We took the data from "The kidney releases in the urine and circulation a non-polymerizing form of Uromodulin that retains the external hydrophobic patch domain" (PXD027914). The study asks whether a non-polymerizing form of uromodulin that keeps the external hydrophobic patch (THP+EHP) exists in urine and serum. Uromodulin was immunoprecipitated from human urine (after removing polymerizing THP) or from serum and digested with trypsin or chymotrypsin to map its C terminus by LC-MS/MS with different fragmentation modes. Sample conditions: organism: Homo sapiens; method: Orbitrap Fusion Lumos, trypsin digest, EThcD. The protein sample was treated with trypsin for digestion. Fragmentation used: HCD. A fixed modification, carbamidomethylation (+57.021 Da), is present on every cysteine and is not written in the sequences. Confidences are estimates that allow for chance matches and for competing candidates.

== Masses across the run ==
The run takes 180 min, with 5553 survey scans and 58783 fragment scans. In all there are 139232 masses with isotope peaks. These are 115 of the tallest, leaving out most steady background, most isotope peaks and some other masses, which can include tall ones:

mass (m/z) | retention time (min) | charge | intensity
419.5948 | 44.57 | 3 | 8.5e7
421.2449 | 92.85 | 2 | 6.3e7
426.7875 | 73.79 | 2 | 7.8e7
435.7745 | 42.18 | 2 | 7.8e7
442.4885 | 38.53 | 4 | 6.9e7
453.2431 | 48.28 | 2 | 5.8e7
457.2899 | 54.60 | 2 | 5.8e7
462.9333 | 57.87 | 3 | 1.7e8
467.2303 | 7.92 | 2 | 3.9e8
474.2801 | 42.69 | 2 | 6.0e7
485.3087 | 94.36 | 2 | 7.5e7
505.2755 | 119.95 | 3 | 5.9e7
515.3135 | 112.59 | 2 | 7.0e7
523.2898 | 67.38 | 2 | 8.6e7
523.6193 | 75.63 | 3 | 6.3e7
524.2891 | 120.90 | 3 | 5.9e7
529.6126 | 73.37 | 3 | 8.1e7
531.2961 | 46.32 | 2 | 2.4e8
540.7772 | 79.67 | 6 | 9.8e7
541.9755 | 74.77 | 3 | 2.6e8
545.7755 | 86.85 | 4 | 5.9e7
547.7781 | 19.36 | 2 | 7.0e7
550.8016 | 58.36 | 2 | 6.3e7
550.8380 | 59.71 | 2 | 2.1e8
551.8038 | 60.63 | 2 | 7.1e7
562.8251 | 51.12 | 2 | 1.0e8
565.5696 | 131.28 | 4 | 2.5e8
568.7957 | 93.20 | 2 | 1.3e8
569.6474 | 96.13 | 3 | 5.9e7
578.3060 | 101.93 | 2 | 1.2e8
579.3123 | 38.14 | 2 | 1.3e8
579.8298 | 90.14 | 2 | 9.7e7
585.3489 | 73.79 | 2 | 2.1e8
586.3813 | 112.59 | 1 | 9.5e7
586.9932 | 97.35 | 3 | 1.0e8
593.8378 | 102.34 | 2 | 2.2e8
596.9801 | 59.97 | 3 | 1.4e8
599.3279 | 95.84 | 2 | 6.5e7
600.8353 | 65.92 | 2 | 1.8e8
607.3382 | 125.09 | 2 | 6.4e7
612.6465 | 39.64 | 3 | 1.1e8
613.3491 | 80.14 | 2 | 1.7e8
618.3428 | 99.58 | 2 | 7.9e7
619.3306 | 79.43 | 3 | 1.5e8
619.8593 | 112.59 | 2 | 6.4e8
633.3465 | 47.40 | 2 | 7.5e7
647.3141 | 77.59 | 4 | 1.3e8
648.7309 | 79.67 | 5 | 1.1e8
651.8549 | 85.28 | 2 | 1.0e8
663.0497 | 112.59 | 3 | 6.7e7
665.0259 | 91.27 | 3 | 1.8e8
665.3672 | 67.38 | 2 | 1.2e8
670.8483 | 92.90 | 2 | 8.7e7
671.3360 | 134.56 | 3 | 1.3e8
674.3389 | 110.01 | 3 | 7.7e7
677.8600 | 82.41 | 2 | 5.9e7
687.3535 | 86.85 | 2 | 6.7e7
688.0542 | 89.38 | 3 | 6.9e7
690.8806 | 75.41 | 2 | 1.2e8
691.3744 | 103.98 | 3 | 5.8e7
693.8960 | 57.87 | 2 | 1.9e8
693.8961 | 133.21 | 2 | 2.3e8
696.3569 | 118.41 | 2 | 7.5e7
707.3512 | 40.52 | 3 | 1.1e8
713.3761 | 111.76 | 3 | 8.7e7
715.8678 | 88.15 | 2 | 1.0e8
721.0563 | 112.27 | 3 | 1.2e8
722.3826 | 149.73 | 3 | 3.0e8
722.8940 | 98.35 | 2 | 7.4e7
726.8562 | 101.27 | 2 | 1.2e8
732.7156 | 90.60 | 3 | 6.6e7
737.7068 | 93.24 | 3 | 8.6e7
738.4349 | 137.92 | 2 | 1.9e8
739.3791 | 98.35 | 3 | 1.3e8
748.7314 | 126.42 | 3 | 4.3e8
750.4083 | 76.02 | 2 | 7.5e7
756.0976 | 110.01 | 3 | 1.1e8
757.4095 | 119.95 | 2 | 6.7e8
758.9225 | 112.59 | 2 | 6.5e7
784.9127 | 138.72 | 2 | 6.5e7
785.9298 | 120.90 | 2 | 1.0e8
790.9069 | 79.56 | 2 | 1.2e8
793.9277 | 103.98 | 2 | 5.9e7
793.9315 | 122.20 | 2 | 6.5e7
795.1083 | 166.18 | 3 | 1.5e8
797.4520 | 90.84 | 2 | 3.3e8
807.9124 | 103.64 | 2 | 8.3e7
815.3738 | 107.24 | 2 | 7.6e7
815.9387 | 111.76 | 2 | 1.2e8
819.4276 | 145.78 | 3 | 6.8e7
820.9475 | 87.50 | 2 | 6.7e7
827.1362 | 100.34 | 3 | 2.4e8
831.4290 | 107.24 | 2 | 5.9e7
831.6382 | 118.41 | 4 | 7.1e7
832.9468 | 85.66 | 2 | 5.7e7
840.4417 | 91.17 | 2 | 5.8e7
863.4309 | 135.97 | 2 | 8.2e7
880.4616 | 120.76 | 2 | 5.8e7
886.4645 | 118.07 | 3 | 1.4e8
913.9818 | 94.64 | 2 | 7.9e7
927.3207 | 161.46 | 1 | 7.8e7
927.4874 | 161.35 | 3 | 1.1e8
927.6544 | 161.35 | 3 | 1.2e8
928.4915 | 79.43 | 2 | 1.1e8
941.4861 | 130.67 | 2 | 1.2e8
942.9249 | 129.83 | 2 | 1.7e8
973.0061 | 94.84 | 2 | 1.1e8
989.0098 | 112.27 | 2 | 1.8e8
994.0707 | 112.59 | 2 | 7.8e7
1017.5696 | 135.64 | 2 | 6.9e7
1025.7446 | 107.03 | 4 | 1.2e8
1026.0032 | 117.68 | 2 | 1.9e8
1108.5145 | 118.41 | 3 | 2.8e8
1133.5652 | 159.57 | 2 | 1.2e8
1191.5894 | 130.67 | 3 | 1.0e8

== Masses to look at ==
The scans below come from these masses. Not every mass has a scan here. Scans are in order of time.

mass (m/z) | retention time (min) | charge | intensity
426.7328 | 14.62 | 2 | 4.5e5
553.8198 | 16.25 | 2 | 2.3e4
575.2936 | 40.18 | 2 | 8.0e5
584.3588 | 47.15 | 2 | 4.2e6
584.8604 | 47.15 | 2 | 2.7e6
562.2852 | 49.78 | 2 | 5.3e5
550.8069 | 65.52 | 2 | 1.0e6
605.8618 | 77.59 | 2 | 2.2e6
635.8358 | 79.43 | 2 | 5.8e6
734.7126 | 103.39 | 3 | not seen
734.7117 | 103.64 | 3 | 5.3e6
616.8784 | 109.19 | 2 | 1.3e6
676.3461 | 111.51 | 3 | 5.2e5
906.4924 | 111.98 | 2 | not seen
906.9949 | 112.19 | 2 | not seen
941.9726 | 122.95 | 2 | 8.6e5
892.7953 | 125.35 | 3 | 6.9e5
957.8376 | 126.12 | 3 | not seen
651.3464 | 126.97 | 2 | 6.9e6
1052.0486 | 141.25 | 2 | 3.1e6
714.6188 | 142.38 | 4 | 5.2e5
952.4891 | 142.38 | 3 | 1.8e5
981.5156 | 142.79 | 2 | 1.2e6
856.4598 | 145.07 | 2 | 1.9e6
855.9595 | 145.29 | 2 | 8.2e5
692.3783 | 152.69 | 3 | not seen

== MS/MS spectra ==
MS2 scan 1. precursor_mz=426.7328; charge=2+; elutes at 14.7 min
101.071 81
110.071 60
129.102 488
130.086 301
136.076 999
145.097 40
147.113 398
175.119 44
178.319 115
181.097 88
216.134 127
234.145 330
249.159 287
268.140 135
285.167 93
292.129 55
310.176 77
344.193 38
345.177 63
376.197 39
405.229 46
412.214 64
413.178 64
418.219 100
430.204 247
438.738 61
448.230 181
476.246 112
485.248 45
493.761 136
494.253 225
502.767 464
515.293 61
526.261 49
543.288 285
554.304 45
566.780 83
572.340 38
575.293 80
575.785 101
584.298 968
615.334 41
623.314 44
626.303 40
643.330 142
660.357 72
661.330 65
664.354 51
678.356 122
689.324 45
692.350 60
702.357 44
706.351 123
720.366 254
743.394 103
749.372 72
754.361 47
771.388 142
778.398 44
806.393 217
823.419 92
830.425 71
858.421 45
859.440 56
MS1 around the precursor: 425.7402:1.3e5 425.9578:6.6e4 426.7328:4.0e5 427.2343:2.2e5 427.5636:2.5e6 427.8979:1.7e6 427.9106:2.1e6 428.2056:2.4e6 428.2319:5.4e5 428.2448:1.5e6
Top hit: no peptide assigned

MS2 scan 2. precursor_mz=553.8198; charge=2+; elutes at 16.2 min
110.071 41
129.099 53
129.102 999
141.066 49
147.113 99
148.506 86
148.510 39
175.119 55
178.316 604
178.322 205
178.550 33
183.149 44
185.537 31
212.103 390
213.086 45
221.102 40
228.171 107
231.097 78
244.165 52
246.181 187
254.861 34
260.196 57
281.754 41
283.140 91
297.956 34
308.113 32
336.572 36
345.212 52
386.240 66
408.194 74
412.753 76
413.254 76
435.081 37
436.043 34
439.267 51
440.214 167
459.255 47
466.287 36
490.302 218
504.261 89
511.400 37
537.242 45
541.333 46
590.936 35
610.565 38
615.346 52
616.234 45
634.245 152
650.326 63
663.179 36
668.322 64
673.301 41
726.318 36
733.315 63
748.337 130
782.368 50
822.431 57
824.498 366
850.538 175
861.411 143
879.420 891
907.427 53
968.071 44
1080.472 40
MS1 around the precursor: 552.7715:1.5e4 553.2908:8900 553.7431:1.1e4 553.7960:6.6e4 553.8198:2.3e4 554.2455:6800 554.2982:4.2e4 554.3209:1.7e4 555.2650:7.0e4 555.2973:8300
Top hit: no peptide assigned

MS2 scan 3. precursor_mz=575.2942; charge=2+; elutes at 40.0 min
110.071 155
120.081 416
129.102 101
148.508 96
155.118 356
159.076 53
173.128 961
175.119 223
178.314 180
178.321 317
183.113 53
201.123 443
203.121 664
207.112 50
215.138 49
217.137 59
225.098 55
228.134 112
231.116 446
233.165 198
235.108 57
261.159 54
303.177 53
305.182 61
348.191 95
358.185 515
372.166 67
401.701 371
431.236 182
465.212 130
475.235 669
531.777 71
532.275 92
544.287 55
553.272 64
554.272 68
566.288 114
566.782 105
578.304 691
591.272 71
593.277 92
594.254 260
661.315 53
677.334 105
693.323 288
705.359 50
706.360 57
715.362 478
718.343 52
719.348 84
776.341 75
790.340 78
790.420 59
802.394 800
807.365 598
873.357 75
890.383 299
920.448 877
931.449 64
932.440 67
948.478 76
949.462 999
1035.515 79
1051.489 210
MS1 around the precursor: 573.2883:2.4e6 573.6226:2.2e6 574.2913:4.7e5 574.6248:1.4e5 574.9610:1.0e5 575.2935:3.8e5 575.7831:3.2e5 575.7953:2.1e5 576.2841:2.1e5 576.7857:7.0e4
Top hit: SIFSHFQQR (confident)
Peak labels: y1 175.119, y2 303.177, y3 431.236, y4 578.304, y5 715.362, y5^2+ 358.185, y6 802.394, y6^2+ 401.701, y7 949.462, y7^2+ 475.235, y8^2+ 531.777, b2 201.123, b3 348.191, b6 719.348, y7-H2O 931.449, y7-NH3 932.440, b2-H2O 183.113, b5-H2O 554.272, a2 173.128, p-H2O^2+ 566.288, p-NH3^2+ 566.782, FS-CO internal 207.112, SH internal 225.098, IF-CO internal 233.165, FS internal 235.108, IF internal 261.159, FSH internal 372.166, immonium H 110.071, immonium F 120.081, y8^2+ isotope 532.275

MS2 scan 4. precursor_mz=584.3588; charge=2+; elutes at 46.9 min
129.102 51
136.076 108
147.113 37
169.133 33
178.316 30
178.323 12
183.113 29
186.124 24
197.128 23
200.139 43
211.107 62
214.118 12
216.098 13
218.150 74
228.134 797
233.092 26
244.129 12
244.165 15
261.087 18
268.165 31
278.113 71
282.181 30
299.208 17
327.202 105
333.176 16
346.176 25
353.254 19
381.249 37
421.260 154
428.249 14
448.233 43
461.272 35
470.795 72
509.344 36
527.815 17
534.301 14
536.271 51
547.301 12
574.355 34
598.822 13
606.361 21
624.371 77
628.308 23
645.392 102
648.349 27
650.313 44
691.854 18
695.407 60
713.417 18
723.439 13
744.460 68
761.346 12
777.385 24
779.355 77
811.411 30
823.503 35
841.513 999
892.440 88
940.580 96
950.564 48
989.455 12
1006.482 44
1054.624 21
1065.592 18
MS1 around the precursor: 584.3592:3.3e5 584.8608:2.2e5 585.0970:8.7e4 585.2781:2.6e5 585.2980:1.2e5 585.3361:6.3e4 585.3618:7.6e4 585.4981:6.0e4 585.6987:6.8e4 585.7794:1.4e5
Top hit: LNVPVALKDAK (confident)
Peak labels: y1 147.113, y2 218.150, y3 333.176, y4 461.272, y5 574.355, y6 645.392, y7 744.460, y8 841.513, y8^2+ 421.260, y9 940.580, y9^2+ 470.795, y10 1054.624, y10^2+ 527.815, b2 228.134, b3 327.202, b9 950.564, y1-H2O 129.102, y8-H2O 823.503, b2-NH3 211.107, a2 200.139, a3 299.208, VP-CO internal 169.133, NV-CO internal 186.124, VP internal 197.128, NV internal 214.118, KD internal 244.129, PVA internal 268.165, PVAL internal 381.249, ALKD internal 428.249, PVALK internal 509.344, PVALKD internal 624.371
Probably mixed in: YNIENPYEK, charge 2, m/z 585.28; its peaks: b2 278.113, y4 536.271, y5 650.313, y6 779.355, y7 892.440, y8 1006.482

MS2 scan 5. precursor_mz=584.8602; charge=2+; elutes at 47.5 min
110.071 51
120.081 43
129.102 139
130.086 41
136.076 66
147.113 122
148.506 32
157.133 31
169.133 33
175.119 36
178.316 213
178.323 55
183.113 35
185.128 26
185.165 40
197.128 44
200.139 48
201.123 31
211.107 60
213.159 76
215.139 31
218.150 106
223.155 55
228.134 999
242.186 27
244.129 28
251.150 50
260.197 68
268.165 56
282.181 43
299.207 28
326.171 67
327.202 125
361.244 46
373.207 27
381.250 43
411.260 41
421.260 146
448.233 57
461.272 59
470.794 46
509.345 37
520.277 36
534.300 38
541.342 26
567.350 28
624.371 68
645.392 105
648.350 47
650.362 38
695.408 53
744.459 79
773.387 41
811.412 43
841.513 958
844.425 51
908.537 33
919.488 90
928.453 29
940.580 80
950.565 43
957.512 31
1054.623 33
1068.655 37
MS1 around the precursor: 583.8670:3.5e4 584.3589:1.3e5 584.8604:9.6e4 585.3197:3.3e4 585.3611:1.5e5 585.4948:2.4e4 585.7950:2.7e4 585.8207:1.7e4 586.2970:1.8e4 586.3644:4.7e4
Top hit: LNVPVALKDAK with an M+1 precursor (confident)
Peak labels: y1 147.113, y2 218.150, y4 461.272, y6 645.392, y7 744.459, y8 841.513, y8^2+ 421.260, y9 940.580, y9^2+ 470.794, y10 1054.623, b2 228.134, b3 327.202, b9 950.565, y1-H2O 129.102, y1-NH3 130.086, y2-NH3 201.123, b2-NH3 211.107, a2 200.139, a3 299.207, AL-CO internal 157.133, VP-CO internal 169.133, AL internal 185.128, VP internal 197.128, LK internal 242.186, KD internal 244.129, PVA internal 268.165, PVAL internal 381.250, PVALK internal 509.345, PVALKD internal 624.371

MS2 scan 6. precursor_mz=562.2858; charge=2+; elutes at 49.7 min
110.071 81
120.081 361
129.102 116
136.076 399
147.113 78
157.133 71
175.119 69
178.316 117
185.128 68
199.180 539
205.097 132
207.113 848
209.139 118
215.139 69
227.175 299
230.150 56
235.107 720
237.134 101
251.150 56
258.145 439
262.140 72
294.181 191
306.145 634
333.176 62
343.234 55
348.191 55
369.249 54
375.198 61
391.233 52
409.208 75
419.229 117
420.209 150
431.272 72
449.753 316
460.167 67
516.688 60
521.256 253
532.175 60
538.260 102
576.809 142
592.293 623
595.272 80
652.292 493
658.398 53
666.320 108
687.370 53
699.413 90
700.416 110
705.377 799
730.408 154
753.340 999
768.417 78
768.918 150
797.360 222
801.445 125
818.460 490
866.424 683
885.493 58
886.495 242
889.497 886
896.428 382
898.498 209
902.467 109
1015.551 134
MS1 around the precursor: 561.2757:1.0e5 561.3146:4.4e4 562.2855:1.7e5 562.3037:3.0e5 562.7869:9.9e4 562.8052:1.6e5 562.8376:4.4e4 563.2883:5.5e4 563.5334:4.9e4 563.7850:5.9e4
Top hit: SGLITGGEDFK (possible); else SGIITGGEDFK (possible)
These differ only by I and L, which have the same mass.
Peak labels, taking the likeliest candidate: y1 147.113, y2 294.181, y3 409.208, y5 595.272, y6 652.292, y7 753.340, y8 866.424, b3 258.145, y1-H2O 129.102, a3 230.150, immonium F 120.081
Probably mixed in: AYALLATSADK, charge 2, m/z 562.30; its peaks: b2 235.107, y2 262.140, b3 306.145, y3 333.176, b4 419.229, y4 420.209, y5 521.256, y6 592.293, y7 705.377, y8 818.460, y9 889.497

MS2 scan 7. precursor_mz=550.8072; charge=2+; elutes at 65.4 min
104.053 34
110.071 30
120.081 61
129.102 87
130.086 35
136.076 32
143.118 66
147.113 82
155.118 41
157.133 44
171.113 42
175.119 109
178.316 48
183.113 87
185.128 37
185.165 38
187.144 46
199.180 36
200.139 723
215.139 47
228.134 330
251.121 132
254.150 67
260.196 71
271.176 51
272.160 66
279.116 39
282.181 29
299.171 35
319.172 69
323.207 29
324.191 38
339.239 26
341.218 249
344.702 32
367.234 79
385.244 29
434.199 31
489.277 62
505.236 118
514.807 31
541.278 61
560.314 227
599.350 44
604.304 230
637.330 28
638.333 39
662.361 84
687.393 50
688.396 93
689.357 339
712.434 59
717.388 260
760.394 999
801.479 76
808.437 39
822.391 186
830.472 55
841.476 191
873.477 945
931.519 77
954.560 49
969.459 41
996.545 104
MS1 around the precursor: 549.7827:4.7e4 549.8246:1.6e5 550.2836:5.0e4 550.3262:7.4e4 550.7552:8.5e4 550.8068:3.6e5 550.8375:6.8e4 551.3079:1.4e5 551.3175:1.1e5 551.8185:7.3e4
Top hit: NLLAEANSLR (confident)
Peak labels: y1 175.119, y4 489.277, y5 560.314, y6 689.357, y7 760.394, y8 873.477, b2 228.134, b3 341.218, y2-NH3 271.176, b3-H2O 323.207, b3-NH3 324.191, a2 200.139, LA-CO internal 157.133, LA internal 185.128
Probably mixed in: GITILVADSGR, charge 2, m/z 551.32; its peaks: b2 171.113, b3 272.160, y3 319.172, b4 385.244, y4 434.199, y5 505.236, y6 604.304, y7 717.388, y8 830.472, y9 931.519

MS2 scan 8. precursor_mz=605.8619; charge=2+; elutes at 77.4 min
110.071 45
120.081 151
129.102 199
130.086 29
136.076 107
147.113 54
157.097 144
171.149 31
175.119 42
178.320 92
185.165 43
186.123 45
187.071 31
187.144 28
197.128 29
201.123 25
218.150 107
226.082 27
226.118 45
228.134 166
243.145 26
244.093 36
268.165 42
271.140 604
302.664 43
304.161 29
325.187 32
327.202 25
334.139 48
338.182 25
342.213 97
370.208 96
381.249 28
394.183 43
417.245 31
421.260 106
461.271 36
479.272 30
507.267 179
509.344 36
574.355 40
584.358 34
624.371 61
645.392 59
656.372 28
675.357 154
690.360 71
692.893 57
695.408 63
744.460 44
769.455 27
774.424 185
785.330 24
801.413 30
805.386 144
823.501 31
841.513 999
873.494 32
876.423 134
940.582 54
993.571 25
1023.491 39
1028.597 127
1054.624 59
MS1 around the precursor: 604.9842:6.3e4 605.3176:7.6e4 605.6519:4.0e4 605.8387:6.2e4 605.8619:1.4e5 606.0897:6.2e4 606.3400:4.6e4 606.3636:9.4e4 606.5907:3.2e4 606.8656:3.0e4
Against scan 4, this peptide measures about 43.01 Da heavier. The peaks in common include that scan's y4, y5, y6, y7, y8, y8^2+, y9 and y10. Shifted by that mass: scan 4's b2 to 271.140, b3 to 370.208, b9 to 993.571.
Top hit: (carb)-LNVPVALKDAK (probable)
Peak labels: y1 147.113, y2 218.150, y4 461.271, y5 574.355, y6 645.392, y7 744.460, y8 841.513, y8^2+ 421.260, y9 940.582, y10 1054.624, b1 157.097, b2 271.140, b3 370.208, b9 993.571, y1-NH3 130.086, y2-NH3 201.123, y8-H2O 823.501, a1 129.102, a2 243.145, a3 342.213, DA internal 187.071, VP internal 197.128, PVA internal 268.165, PVAL internal 381.249, PVALK internal 509.344, PVALKD internal 624.371

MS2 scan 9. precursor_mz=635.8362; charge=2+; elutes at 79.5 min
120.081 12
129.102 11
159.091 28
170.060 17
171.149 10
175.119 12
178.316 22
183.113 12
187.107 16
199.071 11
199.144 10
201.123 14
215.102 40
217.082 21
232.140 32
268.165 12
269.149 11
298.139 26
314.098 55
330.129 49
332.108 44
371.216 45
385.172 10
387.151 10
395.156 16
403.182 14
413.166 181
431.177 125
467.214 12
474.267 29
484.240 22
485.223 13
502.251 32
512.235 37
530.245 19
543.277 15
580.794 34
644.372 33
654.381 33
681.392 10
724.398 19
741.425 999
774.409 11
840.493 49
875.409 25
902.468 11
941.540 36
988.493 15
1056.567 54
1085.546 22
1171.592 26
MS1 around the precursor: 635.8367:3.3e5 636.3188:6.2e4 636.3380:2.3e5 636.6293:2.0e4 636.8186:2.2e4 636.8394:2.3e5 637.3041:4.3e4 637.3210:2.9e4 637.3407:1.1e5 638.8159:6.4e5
Top hit: VDDTVPGILEGR (confident)
Peak labels: y1 175.119, y2 232.140, y4 474.267, y6 644.372, y7 741.425, y7^2+ 371.216, y8 840.493, y9 941.540, y10 1056.567, y11 1171.592, b2 215.102, b3 330.129, b4 431.177, b5 530.245, y7-NH3 724.398, b4-H2O 413.166, b5-H2O 512.235, a2 187.107, a4 403.182, a5 502.251, TV-H2O internal 183.113, DT-H2O internal 199.071, TV internal 201.123, DT internal 217.082, PGI internal 268.165, DDT-H2O internal 314.098, DDT internal 332.108

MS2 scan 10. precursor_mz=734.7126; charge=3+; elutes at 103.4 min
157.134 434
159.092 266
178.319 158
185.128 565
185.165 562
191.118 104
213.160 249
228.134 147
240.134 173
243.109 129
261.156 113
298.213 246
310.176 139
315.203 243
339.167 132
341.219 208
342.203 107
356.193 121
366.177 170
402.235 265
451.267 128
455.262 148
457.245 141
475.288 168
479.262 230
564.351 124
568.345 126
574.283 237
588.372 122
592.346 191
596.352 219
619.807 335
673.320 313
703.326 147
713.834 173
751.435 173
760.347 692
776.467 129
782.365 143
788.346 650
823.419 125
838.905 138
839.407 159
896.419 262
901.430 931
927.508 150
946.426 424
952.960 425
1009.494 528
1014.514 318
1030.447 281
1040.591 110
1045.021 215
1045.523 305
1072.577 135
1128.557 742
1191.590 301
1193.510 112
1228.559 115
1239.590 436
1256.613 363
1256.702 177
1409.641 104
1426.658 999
Top hit: LAILDLHPTGPQWGEGDSPAK (confident)
Peak labels: y3 315.203, y4 402.235, y6 574.283, y7 703.326, y8 760.347, y9 946.426, y12 1228.559, y14 1426.658, y14^2+ 713.834, y15^2+ 782.365, y16^2+ 838.905, y17^2+ 896.419, y18^2+ 952.960, y19^2+ 1009.494, y20^2+ 1045.021, b2 185.128, b3 298.213, b7 776.467, b12 1256.702, y14-NH3 1409.641, a2 157.134, ILD internal 342.203, DLH internal 366.177, LDLH internal 479.262, immonium W 159.092, y16^2+ isotope 839.407, y20^2+ isotope 1045.523
Probably mixed in: IVQNLLDTDFYK, charge 2, m/z 734.89; its peaks: b2 213.160, y2 310.176, b3 341.219, b4 455.262, y3 457.245, b5 568.345, y5 673.320, y6 788.346, y7 901.430, y8 1014.514, y9 1128.557, y10 1256.613

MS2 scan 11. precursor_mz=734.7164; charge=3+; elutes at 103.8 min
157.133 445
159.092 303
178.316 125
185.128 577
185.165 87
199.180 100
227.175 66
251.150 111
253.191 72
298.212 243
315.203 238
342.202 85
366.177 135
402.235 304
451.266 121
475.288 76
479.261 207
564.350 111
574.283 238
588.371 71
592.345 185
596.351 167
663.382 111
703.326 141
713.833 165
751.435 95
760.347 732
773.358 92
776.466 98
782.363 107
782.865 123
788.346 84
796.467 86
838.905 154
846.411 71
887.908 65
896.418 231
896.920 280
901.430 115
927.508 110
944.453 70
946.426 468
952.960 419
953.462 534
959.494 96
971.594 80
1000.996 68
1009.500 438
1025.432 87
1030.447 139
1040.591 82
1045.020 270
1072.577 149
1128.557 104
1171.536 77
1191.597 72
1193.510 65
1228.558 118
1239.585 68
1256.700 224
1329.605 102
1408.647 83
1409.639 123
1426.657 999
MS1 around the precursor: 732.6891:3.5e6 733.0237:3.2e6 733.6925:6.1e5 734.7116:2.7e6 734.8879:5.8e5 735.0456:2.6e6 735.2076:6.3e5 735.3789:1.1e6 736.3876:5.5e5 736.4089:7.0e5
The same precursor as scan 10 and at about the same time. Shared peaks include scan 10's y14, y14^2+, y15^2+, y16^2+, y17^2+, y18^2+, y19^2+ and y20^2+.
Top hit: LAILDLHPTGPQWGEGDSPAK (probable)
Peak labels: y3 315.203, y4 402.235, y6 574.283, y7 703.326, y8 760.347, y9 946.426, y11 1171.536, y12 1228.558, y13 1329.605, y14 1426.657, y14^2+ 713.833, y15^2+ 782.363, y16^2+ 838.905, y17^2+ 896.418, y18^2+ 952.960, y19^2+ 1009.500, y20^2+ 1045.020, b2 185.128, b3 298.212, b7 776.466, b12 1256.700, y14-H2O 1408.647, y14-NH3 1409.639, y15-H2O^2+ 773.358, y17-NH3^2+ 887.908, y19-NH3^2+ 1000.996, a2 157.133, IL-CO internal 199.180, IL internal 227.175, LH internal 251.150, ILD internal 342.202, DLH internal 366.177, LDLH internal 479.261, immonium W 159.092, y15^2+ isotope 782.865, y17^2+ isotope 896.920, y18^2+ isotope 953.462
Probably mixed in: AFLEHTESDYEQYLTLNK, charge 3, m/z 734.35; its peaks: y4 475.288, y5 588.371, y6 751.435, b9 1030.447, b10 1193.510

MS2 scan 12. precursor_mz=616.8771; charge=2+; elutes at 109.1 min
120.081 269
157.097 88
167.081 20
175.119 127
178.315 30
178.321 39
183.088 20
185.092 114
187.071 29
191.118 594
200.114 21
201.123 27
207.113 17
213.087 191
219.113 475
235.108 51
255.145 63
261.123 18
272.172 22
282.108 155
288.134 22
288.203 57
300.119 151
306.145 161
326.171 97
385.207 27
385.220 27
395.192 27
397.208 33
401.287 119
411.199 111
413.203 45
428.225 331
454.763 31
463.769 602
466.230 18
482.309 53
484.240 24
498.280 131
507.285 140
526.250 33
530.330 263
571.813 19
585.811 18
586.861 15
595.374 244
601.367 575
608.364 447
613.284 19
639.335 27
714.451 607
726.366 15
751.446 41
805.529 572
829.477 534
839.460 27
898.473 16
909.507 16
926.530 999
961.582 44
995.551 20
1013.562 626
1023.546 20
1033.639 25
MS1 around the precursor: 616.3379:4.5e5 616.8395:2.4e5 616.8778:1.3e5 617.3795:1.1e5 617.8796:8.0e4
Top hit: (carb)-RLDPLLPIPR (likely)
Peak labels: y1 175.119, y2 272.172, y4 482.309, y7 805.529, y9 1033.639, b1 200.114, b3 428.225, b6 751.446, b8 961.582, y2-NH3 255.145, b3-NH3 411.199, p-NH3^2+ 608.364

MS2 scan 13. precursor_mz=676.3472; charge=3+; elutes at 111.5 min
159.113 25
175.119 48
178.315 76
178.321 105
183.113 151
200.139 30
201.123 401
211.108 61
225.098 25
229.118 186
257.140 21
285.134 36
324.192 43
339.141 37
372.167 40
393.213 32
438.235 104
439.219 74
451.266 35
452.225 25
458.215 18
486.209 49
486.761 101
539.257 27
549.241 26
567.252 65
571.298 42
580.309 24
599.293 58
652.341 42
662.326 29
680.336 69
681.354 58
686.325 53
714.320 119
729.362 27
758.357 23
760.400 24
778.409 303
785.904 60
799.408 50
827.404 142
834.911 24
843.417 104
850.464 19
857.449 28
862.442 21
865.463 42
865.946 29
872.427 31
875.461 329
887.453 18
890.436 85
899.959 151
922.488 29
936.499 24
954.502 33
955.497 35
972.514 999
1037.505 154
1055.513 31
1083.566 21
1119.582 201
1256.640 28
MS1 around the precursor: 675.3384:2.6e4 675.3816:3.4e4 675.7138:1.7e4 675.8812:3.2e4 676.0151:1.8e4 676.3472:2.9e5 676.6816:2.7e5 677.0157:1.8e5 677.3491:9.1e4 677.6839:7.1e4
Top hit: EVLDLNSHFPPPTEYLR (confident)
Peak labels: y1 175.119, y3 451.266, y4 580.309, y5 681.354, y6 778.409, y7 875.461, y7^2+ 438.235, y8 972.514, y8^2+ 486.761, y9 1119.582, y10 1256.640, y12^2+ 729.362, y13^2+ 785.904, y14^2+ 843.417, y15^2+ 899.959, b2 229.118, b9 1055.513, y6-H2O 760.400, y7-H2O 857.449, y8-H2O 954.502, y14-NH3^2+ 834.911, b2-H2O 211.108, b3-H2O 324.192, b4-H2O 439.219, b8-H2O 890.436, b9-H2O 1037.505, a2 201.123, SH internal 225.098, HF-CO internal 257.140, HF internal 285.134, NSH internal 339.141, SHF internal 372.167, PPPT internal 393.213, LNSH internal 452.225, NSHF internal 486.209, y8-H2O isotope 955.497

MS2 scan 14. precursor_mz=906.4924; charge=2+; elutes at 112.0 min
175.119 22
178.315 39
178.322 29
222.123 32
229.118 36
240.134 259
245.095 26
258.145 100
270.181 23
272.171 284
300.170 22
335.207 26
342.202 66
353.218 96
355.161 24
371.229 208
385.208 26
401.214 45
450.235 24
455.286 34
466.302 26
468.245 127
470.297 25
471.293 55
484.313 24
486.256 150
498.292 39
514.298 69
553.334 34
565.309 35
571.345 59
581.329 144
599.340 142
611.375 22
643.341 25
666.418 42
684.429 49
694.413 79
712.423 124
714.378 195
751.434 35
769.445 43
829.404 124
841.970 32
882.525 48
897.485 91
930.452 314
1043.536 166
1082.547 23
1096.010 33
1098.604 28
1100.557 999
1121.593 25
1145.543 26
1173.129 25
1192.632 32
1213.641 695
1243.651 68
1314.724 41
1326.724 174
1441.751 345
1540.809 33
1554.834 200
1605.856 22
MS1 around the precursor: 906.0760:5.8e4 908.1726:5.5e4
Top hit: EKIDILGLTDAEIEPR (confident)
Peak labels: y1 175.119, y2 272.171, y3 401.214, y4 514.298, y5 643.341, y6 714.378, y7 829.404, y8 930.452, y9 1043.536, y10 1100.557, y11 1213.641, y12 1326.724, y13 1441.751, y14 1554.834, y15^2+ 841.970, b2 258.145, b3 371.229, b4 486.256, b5 599.340, b6 712.423, b7 769.445, b8 882.525, b10 1098.604, b14 1540.809, y10-H2O 1082.547, b2-H2O 240.134, b3-H2O 353.218, b4-H2O 468.245, b5-H2O 581.329, b6-H2O 694.413, b7-H2O 751.434, a5 571.345, a6 684.429, p-H2O^2+ 897.485, ID internal 229.118, IDI internal 342.202, IDIL internal 455.286, KIDI internal 470.297

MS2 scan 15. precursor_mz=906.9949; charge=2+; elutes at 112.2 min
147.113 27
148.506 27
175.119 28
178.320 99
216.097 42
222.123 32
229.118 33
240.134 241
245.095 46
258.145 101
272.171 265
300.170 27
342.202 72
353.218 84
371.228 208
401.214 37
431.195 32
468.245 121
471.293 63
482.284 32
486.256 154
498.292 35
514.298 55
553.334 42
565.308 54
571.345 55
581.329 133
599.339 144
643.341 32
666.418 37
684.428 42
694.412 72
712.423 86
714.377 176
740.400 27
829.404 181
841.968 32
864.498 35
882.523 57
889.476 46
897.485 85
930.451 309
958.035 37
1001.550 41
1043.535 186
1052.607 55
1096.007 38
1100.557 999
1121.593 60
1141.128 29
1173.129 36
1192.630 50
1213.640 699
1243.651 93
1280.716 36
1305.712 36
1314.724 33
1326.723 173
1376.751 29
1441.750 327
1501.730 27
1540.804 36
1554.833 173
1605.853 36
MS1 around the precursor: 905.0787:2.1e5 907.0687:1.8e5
Top hit: EKIDILGLTDAEIEPR with an M+1 precursor (confident)
Peak labels: y1 175.119, y2 272.171, y3 401.214, y4 514.298, y5 643.341, y6 714.377, y7 829.404, y8 930.451, y9 1043.535, y10 1100.557, y11 1213.640, y12 1326.723, y13 1441.750, y14 1554.833, y15^2+ 841.968, b2 258.145, b3 371.228, b4 486.256, b5 599.339, b6 712.423, b8 882.523, b14 1540.804, b2-H2O 240.134, b3-H2O 353.218, b4-H2O 468.245, b5-H2O 581.329, b6-H2O 694.412, a5 571.345, a6 684.428, p-H2O^2+ 897.485, ID internal 229.118, IDI internal 342.202

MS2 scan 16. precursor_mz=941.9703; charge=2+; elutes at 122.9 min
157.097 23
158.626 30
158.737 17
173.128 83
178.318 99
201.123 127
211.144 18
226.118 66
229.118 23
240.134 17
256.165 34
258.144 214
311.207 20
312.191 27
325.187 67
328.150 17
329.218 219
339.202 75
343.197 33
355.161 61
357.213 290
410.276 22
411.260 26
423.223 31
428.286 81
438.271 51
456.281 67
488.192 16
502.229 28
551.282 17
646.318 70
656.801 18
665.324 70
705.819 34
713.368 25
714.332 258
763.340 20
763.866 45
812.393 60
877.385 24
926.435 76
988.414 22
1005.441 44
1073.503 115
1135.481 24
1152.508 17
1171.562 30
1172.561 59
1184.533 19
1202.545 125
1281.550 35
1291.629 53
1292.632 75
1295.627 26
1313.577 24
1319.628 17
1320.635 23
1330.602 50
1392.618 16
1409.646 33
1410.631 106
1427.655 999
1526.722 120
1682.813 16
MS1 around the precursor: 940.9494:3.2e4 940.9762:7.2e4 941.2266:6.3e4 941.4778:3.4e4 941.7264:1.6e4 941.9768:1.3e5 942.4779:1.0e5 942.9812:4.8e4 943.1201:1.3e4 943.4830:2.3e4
Top hit: SIGVVPQEFNFNQFEK (confident)
Peak labels: y3 423.223, y4 551.282, y5 665.324, y6 812.393, y7 926.435, y8 1073.503, y9 1202.545, y10 1330.602, y11 1427.655, y11^2+ 714.332, y12 1526.722, y12^2+ 763.866, y14 1682.813, b2 201.123, b3 258.144, b4 357.213, b5 456.281, y9-H2O 1184.533, y10-NH3 1313.577, y10-H2O^2+ 656.801, y11-H2O 1409.646, y11-NH3 1410.631, y11-NH3^2+ 705.819, b3-H2O 240.134, b4-H2O 339.202, b5-H2O 438.271, a2 173.128, a4 329.218, a5 428.286, GV internal 157.097, PQ internal 226.118, GVV internal 256.165, VPQ internal 325.187, PQE internal 355.161, PQEF internal 502.229, PQEFNF internal 763.340

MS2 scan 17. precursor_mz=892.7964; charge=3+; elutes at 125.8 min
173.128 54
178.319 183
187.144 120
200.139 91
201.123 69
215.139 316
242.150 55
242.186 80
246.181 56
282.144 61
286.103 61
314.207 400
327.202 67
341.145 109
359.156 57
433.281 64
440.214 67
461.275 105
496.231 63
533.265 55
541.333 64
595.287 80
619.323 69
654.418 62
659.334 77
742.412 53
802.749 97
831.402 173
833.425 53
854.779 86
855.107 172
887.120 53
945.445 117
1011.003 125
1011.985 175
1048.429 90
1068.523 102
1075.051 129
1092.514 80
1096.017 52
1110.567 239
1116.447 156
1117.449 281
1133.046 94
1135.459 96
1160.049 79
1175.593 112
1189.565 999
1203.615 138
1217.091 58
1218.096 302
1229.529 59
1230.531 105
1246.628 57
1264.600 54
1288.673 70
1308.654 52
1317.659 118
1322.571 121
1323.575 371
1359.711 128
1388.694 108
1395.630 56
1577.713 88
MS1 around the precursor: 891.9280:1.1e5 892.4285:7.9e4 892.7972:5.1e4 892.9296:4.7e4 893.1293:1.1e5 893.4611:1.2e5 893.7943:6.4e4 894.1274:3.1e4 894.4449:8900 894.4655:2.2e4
Top hit: IKGLELGADDYLAKPFNPDELMAR (confident)
Peak labels: y5 619.323, y7 831.402, y8 945.445, y9 1092.514, y10 1189.565, y10^2+ 595.287, y11 1317.659, y11^2+ 659.334, y12 1388.694, y18^2+ 1011.985, y19^2+ 1068.523, y20^2+ 1133.046, y22^2+ 1218.096, b2 242.186, b5 541.333, b6 654.418, b11 1175.593, b12 1288.673, b13 1359.711, p-NH3^3+ 887.120, LGA internal 242.150

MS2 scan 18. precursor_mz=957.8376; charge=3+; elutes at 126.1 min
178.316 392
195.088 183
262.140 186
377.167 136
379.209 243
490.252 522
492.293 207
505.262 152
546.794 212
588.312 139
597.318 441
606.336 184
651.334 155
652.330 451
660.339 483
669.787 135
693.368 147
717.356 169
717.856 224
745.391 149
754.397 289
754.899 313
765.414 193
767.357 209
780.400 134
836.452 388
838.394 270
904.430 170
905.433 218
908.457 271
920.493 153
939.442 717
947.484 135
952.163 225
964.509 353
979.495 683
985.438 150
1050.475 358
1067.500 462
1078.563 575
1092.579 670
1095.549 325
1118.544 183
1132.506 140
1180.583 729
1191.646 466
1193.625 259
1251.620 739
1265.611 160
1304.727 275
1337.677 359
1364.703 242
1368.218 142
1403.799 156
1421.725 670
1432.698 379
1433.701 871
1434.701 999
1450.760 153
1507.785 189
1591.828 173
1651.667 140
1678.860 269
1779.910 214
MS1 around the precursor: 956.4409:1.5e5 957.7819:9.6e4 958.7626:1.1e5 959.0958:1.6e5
Top hit: HGALLNSSQALTSGLGLALQTADFKDDK (confident)
Peak labels: y2 262.140, y3 377.167, y4 505.262, y5 652.330, y6 767.357, y7 838.394, y8 939.442, y9 1067.500, y10 1180.583, y11 1251.620, y12 1364.703, y13 1421.725, y15 1591.828, y16 1678.860, y17 1779.910, b2 195.088, b4 379.209, b5 492.293, b6 606.336, b7 693.368, b8 780.400, b9 908.457, b10 979.495, b10^2+ 490.252, b11 1092.579, b11^2+ 546.794, b12 1193.625, b12^2+ 597.318, b14 1337.677, b15 1450.760, b16 1507.785, b16^2+ 754.397, y9-NH3 1050.475, b12-H2O^2+ 588.312, b14-H2O^2+ 660.339, b16-H2O^2+ 745.391, p-NH3^3+ 952.163, b16^2+ isotope 754.899
Probably mixed in: GFTQDDAHIFCTEEQMQAESAAFIK, charge 3, m/z 958.76; its peaks: y7 765.414, y8 836.452, y9 964.509, b9 985.438, y10 1095.549, b10 1132.506, b14 1651.667

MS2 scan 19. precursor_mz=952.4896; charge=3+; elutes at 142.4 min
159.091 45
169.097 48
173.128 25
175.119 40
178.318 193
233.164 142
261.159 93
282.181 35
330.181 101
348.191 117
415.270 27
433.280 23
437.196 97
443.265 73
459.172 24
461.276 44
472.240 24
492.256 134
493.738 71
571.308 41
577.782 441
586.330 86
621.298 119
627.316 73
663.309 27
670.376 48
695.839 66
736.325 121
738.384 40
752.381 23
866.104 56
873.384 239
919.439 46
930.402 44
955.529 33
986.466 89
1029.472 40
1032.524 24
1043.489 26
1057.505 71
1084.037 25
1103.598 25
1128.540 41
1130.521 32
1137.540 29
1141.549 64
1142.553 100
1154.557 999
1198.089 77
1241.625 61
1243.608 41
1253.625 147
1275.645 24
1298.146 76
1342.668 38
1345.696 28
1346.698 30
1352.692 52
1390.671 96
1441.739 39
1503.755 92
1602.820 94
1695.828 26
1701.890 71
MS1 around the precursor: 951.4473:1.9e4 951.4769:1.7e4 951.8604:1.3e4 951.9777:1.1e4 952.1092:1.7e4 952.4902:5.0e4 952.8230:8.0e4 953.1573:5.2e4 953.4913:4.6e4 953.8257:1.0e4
Top hit: LFSILDDDLKDDLVVPAIHDEPGYR (confident)
Peak labels: y1 175.119, y4 492.256, y5 621.298, y6 736.325, y7 873.384, y7^2+ 437.196, y8 986.466, y8^2+ 493.738, y9 1057.505, y10 1154.557, y10^2+ 577.782, y11 1253.625, y11^2+ 627.316, y12 1352.692, y15 1695.828, y19^2+ 1084.037, y20^2+ 1141.549, y21^2+ 1198.089, y23^2+ 1298.146, b2 261.159, b3 348.191, b4 461.276, b8 919.439, b9 1032.524, b11 1275.645, b12 1390.671, b12^2+ 695.839, b13 1503.755, b13^2+ 752.381, b14 1602.820, b15 1701.890, y10-NH3 1137.540, b3-H2O 330.181, b4-H2O 443.265, a2 233.164, a4 433.280, PA internal 169.097, PAI internal 282.181, LDDD internal 459.172, DDLK internal 472.240, PAIHDE internal 663.309

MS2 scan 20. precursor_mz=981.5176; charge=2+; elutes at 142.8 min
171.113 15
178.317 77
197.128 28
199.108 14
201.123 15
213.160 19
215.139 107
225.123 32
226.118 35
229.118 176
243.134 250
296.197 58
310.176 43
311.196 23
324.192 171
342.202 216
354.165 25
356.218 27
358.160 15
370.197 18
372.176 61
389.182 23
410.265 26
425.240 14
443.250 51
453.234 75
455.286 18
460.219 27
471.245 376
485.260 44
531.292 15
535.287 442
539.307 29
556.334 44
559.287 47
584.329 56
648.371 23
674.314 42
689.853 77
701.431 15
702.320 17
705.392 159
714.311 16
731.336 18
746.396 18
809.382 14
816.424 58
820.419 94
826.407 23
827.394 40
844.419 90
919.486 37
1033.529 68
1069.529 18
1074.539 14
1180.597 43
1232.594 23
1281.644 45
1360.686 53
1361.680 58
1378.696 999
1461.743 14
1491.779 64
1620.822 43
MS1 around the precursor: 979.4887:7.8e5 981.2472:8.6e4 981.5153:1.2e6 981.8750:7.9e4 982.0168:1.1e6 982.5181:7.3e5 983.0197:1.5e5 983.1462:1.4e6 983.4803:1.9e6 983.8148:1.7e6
Top hit: ELVEIPTFNVDGLPQYK (confident)
Peak labels: y2 310.176, y4 535.287, y5 648.371, y6 705.392, y7 820.419, y8 919.486, y9 1033.529, y10 1180.597, y11 1281.644, y12 1378.696, y12^2+ 689.853, y13 1491.779, y13^2+ 746.396, y14 1620.822, b2 243.134, b3 342.202, b4 471.245, b5 584.329, y12-H2O 1360.686, y12-NH3 1361.680, b2-H2O 225.123, b3-H2O 324.192, b4-H2O 453.234, a2 215.139, a4 443.250, a5 556.334, GL internal 171.113, PT internal 199.108, VE-CO internal 201.123, LV internal 213.160, PQ internal 226.118, VE internal 229.118, PQY internal 389.182, LVEI internal 455.286, PTFN internal 460.219, PTFNV internal 559.287, PTFNVD internal 674.314

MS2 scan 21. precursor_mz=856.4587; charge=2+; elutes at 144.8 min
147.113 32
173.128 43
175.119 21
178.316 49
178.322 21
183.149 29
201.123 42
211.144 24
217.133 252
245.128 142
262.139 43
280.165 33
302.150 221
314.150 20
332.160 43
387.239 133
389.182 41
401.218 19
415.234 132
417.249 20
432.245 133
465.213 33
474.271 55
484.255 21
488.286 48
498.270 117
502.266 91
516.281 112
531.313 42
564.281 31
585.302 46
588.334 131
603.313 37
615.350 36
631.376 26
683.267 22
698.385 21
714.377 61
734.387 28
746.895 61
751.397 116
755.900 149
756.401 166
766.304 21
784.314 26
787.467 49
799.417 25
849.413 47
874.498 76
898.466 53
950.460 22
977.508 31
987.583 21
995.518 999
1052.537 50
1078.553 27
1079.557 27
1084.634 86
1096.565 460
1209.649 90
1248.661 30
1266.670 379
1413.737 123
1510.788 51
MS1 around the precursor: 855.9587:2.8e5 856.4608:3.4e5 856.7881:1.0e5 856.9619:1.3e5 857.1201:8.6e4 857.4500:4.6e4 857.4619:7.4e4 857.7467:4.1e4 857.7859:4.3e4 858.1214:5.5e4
Top hit: ISPFGLTPFYGVGLDK with an M+1 precursor (confident)
Peak labels: y1 147.113, y2 262.139, y4 432.245, y5 531.313, y6 588.334, y7 751.397, y8 898.466, y9 995.518, y10 1096.565, y11 1209.649, y12 1266.670, y13 1413.737, y14 1510.788, y14^2+ 755.900, y15^2+ 799.417, b2 201.123, b5 502.266, b6 615.350, y9-H2O 977.508, y10-H2O 1078.553, y12-H2O 1248.661, y14-H2O^2+ 746.895, b3-H2O 280.165, b5-H2O 484.255, b7-H2O 698.385, a2 173.128, a5 474.271, PF-CO internal 217.133, PF internal 245.128, PFG internal 302.150, SPF-H2O internal 314.150, SPF internal 332.160, SPFG internal 389.182, PFGL internal 415.234, PFYG internal 465.213, PFGLT internal 516.281, PFYGV internal 564.281, y14^2+ isotope 756.401, y10-H2O isotope 1079.557

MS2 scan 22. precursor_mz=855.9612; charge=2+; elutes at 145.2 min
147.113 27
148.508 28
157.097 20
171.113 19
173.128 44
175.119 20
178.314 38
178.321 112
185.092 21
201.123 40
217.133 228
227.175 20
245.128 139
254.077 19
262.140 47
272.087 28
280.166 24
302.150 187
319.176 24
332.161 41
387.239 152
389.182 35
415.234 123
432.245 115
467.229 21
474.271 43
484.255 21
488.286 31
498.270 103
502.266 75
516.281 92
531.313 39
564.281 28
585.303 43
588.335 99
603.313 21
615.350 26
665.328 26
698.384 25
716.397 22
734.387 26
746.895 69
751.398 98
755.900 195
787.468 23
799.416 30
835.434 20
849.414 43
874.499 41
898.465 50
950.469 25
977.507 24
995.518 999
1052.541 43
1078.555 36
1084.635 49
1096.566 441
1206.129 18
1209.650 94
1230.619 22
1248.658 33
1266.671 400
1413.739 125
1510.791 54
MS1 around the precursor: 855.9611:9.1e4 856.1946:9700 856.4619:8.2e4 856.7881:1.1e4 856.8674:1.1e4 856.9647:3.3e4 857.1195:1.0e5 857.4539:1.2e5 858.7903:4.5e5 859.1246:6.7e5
Top hit: ISPFGLTPFYGVGLDK (confident)
Peak labels: y1 147.113, y2 262.140, y4 432.245, y5 531.313, y6 588.335, y7 751.398, y8 898.465, y9 995.518, y10 1096.566, y11 1209.650, y12 1266.671, y13 1413.739, y14 1510.791, y14^2+ 755.900, y15^2+ 799.416, b2 201.123, b5 502.266, b6 615.350, b7 716.397, y9-H2O 977.507, y10-H2O 1078.555, y12-H2O 1248.658, y14-H2O^2+ 746.895, b3-H2O 280.166, b5-H2O 484.255, b7-H2O 698.384, a2 173.128, a5 474.271, GV internal 157.097, GL internal 171.113, SP internal 185.092, PF-CO internal 217.133, PF internal 245.128, PFG internal 302.150, SPF internal 332.161, SPFG internal 389.182, PFGL internal 415.234, FYGV internal 467.229, PFGLT internal 516.281, PFYGV internal 564.281

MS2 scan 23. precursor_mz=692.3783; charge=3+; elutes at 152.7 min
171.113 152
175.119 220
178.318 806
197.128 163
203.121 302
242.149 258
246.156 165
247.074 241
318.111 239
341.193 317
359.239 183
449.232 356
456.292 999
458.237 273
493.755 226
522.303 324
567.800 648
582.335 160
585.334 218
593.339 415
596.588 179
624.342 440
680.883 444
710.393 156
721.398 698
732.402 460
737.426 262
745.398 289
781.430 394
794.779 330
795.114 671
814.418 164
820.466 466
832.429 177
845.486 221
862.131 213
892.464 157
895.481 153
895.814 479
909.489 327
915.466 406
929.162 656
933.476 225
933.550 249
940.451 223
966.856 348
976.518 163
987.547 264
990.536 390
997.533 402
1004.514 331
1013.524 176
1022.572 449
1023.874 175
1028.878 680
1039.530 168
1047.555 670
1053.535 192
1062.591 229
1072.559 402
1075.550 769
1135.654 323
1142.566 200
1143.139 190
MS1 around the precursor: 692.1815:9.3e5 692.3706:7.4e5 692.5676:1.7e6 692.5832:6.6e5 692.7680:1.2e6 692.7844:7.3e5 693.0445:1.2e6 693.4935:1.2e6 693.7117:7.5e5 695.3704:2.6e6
Top hit: AALEAGQTTAVELVQAYLAR (probable)
Peak labels: y1 175.119, y2 246.156, y3 359.239, y4 522.303, y5 593.339, y6 721.398, y7 820.466, y8 933.550, y9 1062.591, b11 1013.524, b12 1142.566

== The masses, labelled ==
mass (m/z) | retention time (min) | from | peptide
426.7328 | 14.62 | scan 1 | unassigned
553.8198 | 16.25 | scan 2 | unassigned
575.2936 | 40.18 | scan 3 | SIFSHFQQR
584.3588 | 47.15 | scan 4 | LNVPVALKDAK
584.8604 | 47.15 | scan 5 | LNVPVALKDAK with an M+1 precursor
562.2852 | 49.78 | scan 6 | SGLITGGEDFK (I or L uncertain)
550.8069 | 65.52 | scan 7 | NLLAEANSLR
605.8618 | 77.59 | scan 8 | (carb)-LNVPVALKDAK
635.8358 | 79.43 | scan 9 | VDDTVPGILEGR
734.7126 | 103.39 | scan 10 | LAILDLHPTGPQWGEGDSPAK
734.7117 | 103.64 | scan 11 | LAILDLHPTGPQWGEGDSPAK
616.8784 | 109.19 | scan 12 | (carb)-RLDPLLPIPR (uncertain)
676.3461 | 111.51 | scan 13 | EVLDLNSHFPPPTEYLR
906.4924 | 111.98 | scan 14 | EKIDILGLTDAEIEPR
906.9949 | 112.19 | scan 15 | EKIDILGLTDAEIEPR with an M+1 precursor
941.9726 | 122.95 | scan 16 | SIGVVPQEFNFNQFEK
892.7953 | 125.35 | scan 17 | IKGLELGADDYLAKPFNPDELMAR
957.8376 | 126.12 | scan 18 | HGALLNSSQALTSGLGLALQTADFKDDK
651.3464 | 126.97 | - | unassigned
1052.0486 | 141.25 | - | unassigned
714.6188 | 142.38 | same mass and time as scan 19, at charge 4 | LFSILDDDLKDDLVVPAIHDEPGYR
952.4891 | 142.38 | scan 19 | LFSILDDDLKDDLVVPAIHDEPGYR
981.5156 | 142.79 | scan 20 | ELVEIPTFNVDGLPQYK
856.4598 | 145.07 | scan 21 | ISPFGLTPFYGVGLDK with an M+1 precursor
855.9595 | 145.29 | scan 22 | ISPFGLTPFYGVGLDK
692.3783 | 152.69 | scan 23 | AALEAGQTTAVELVQAYLAR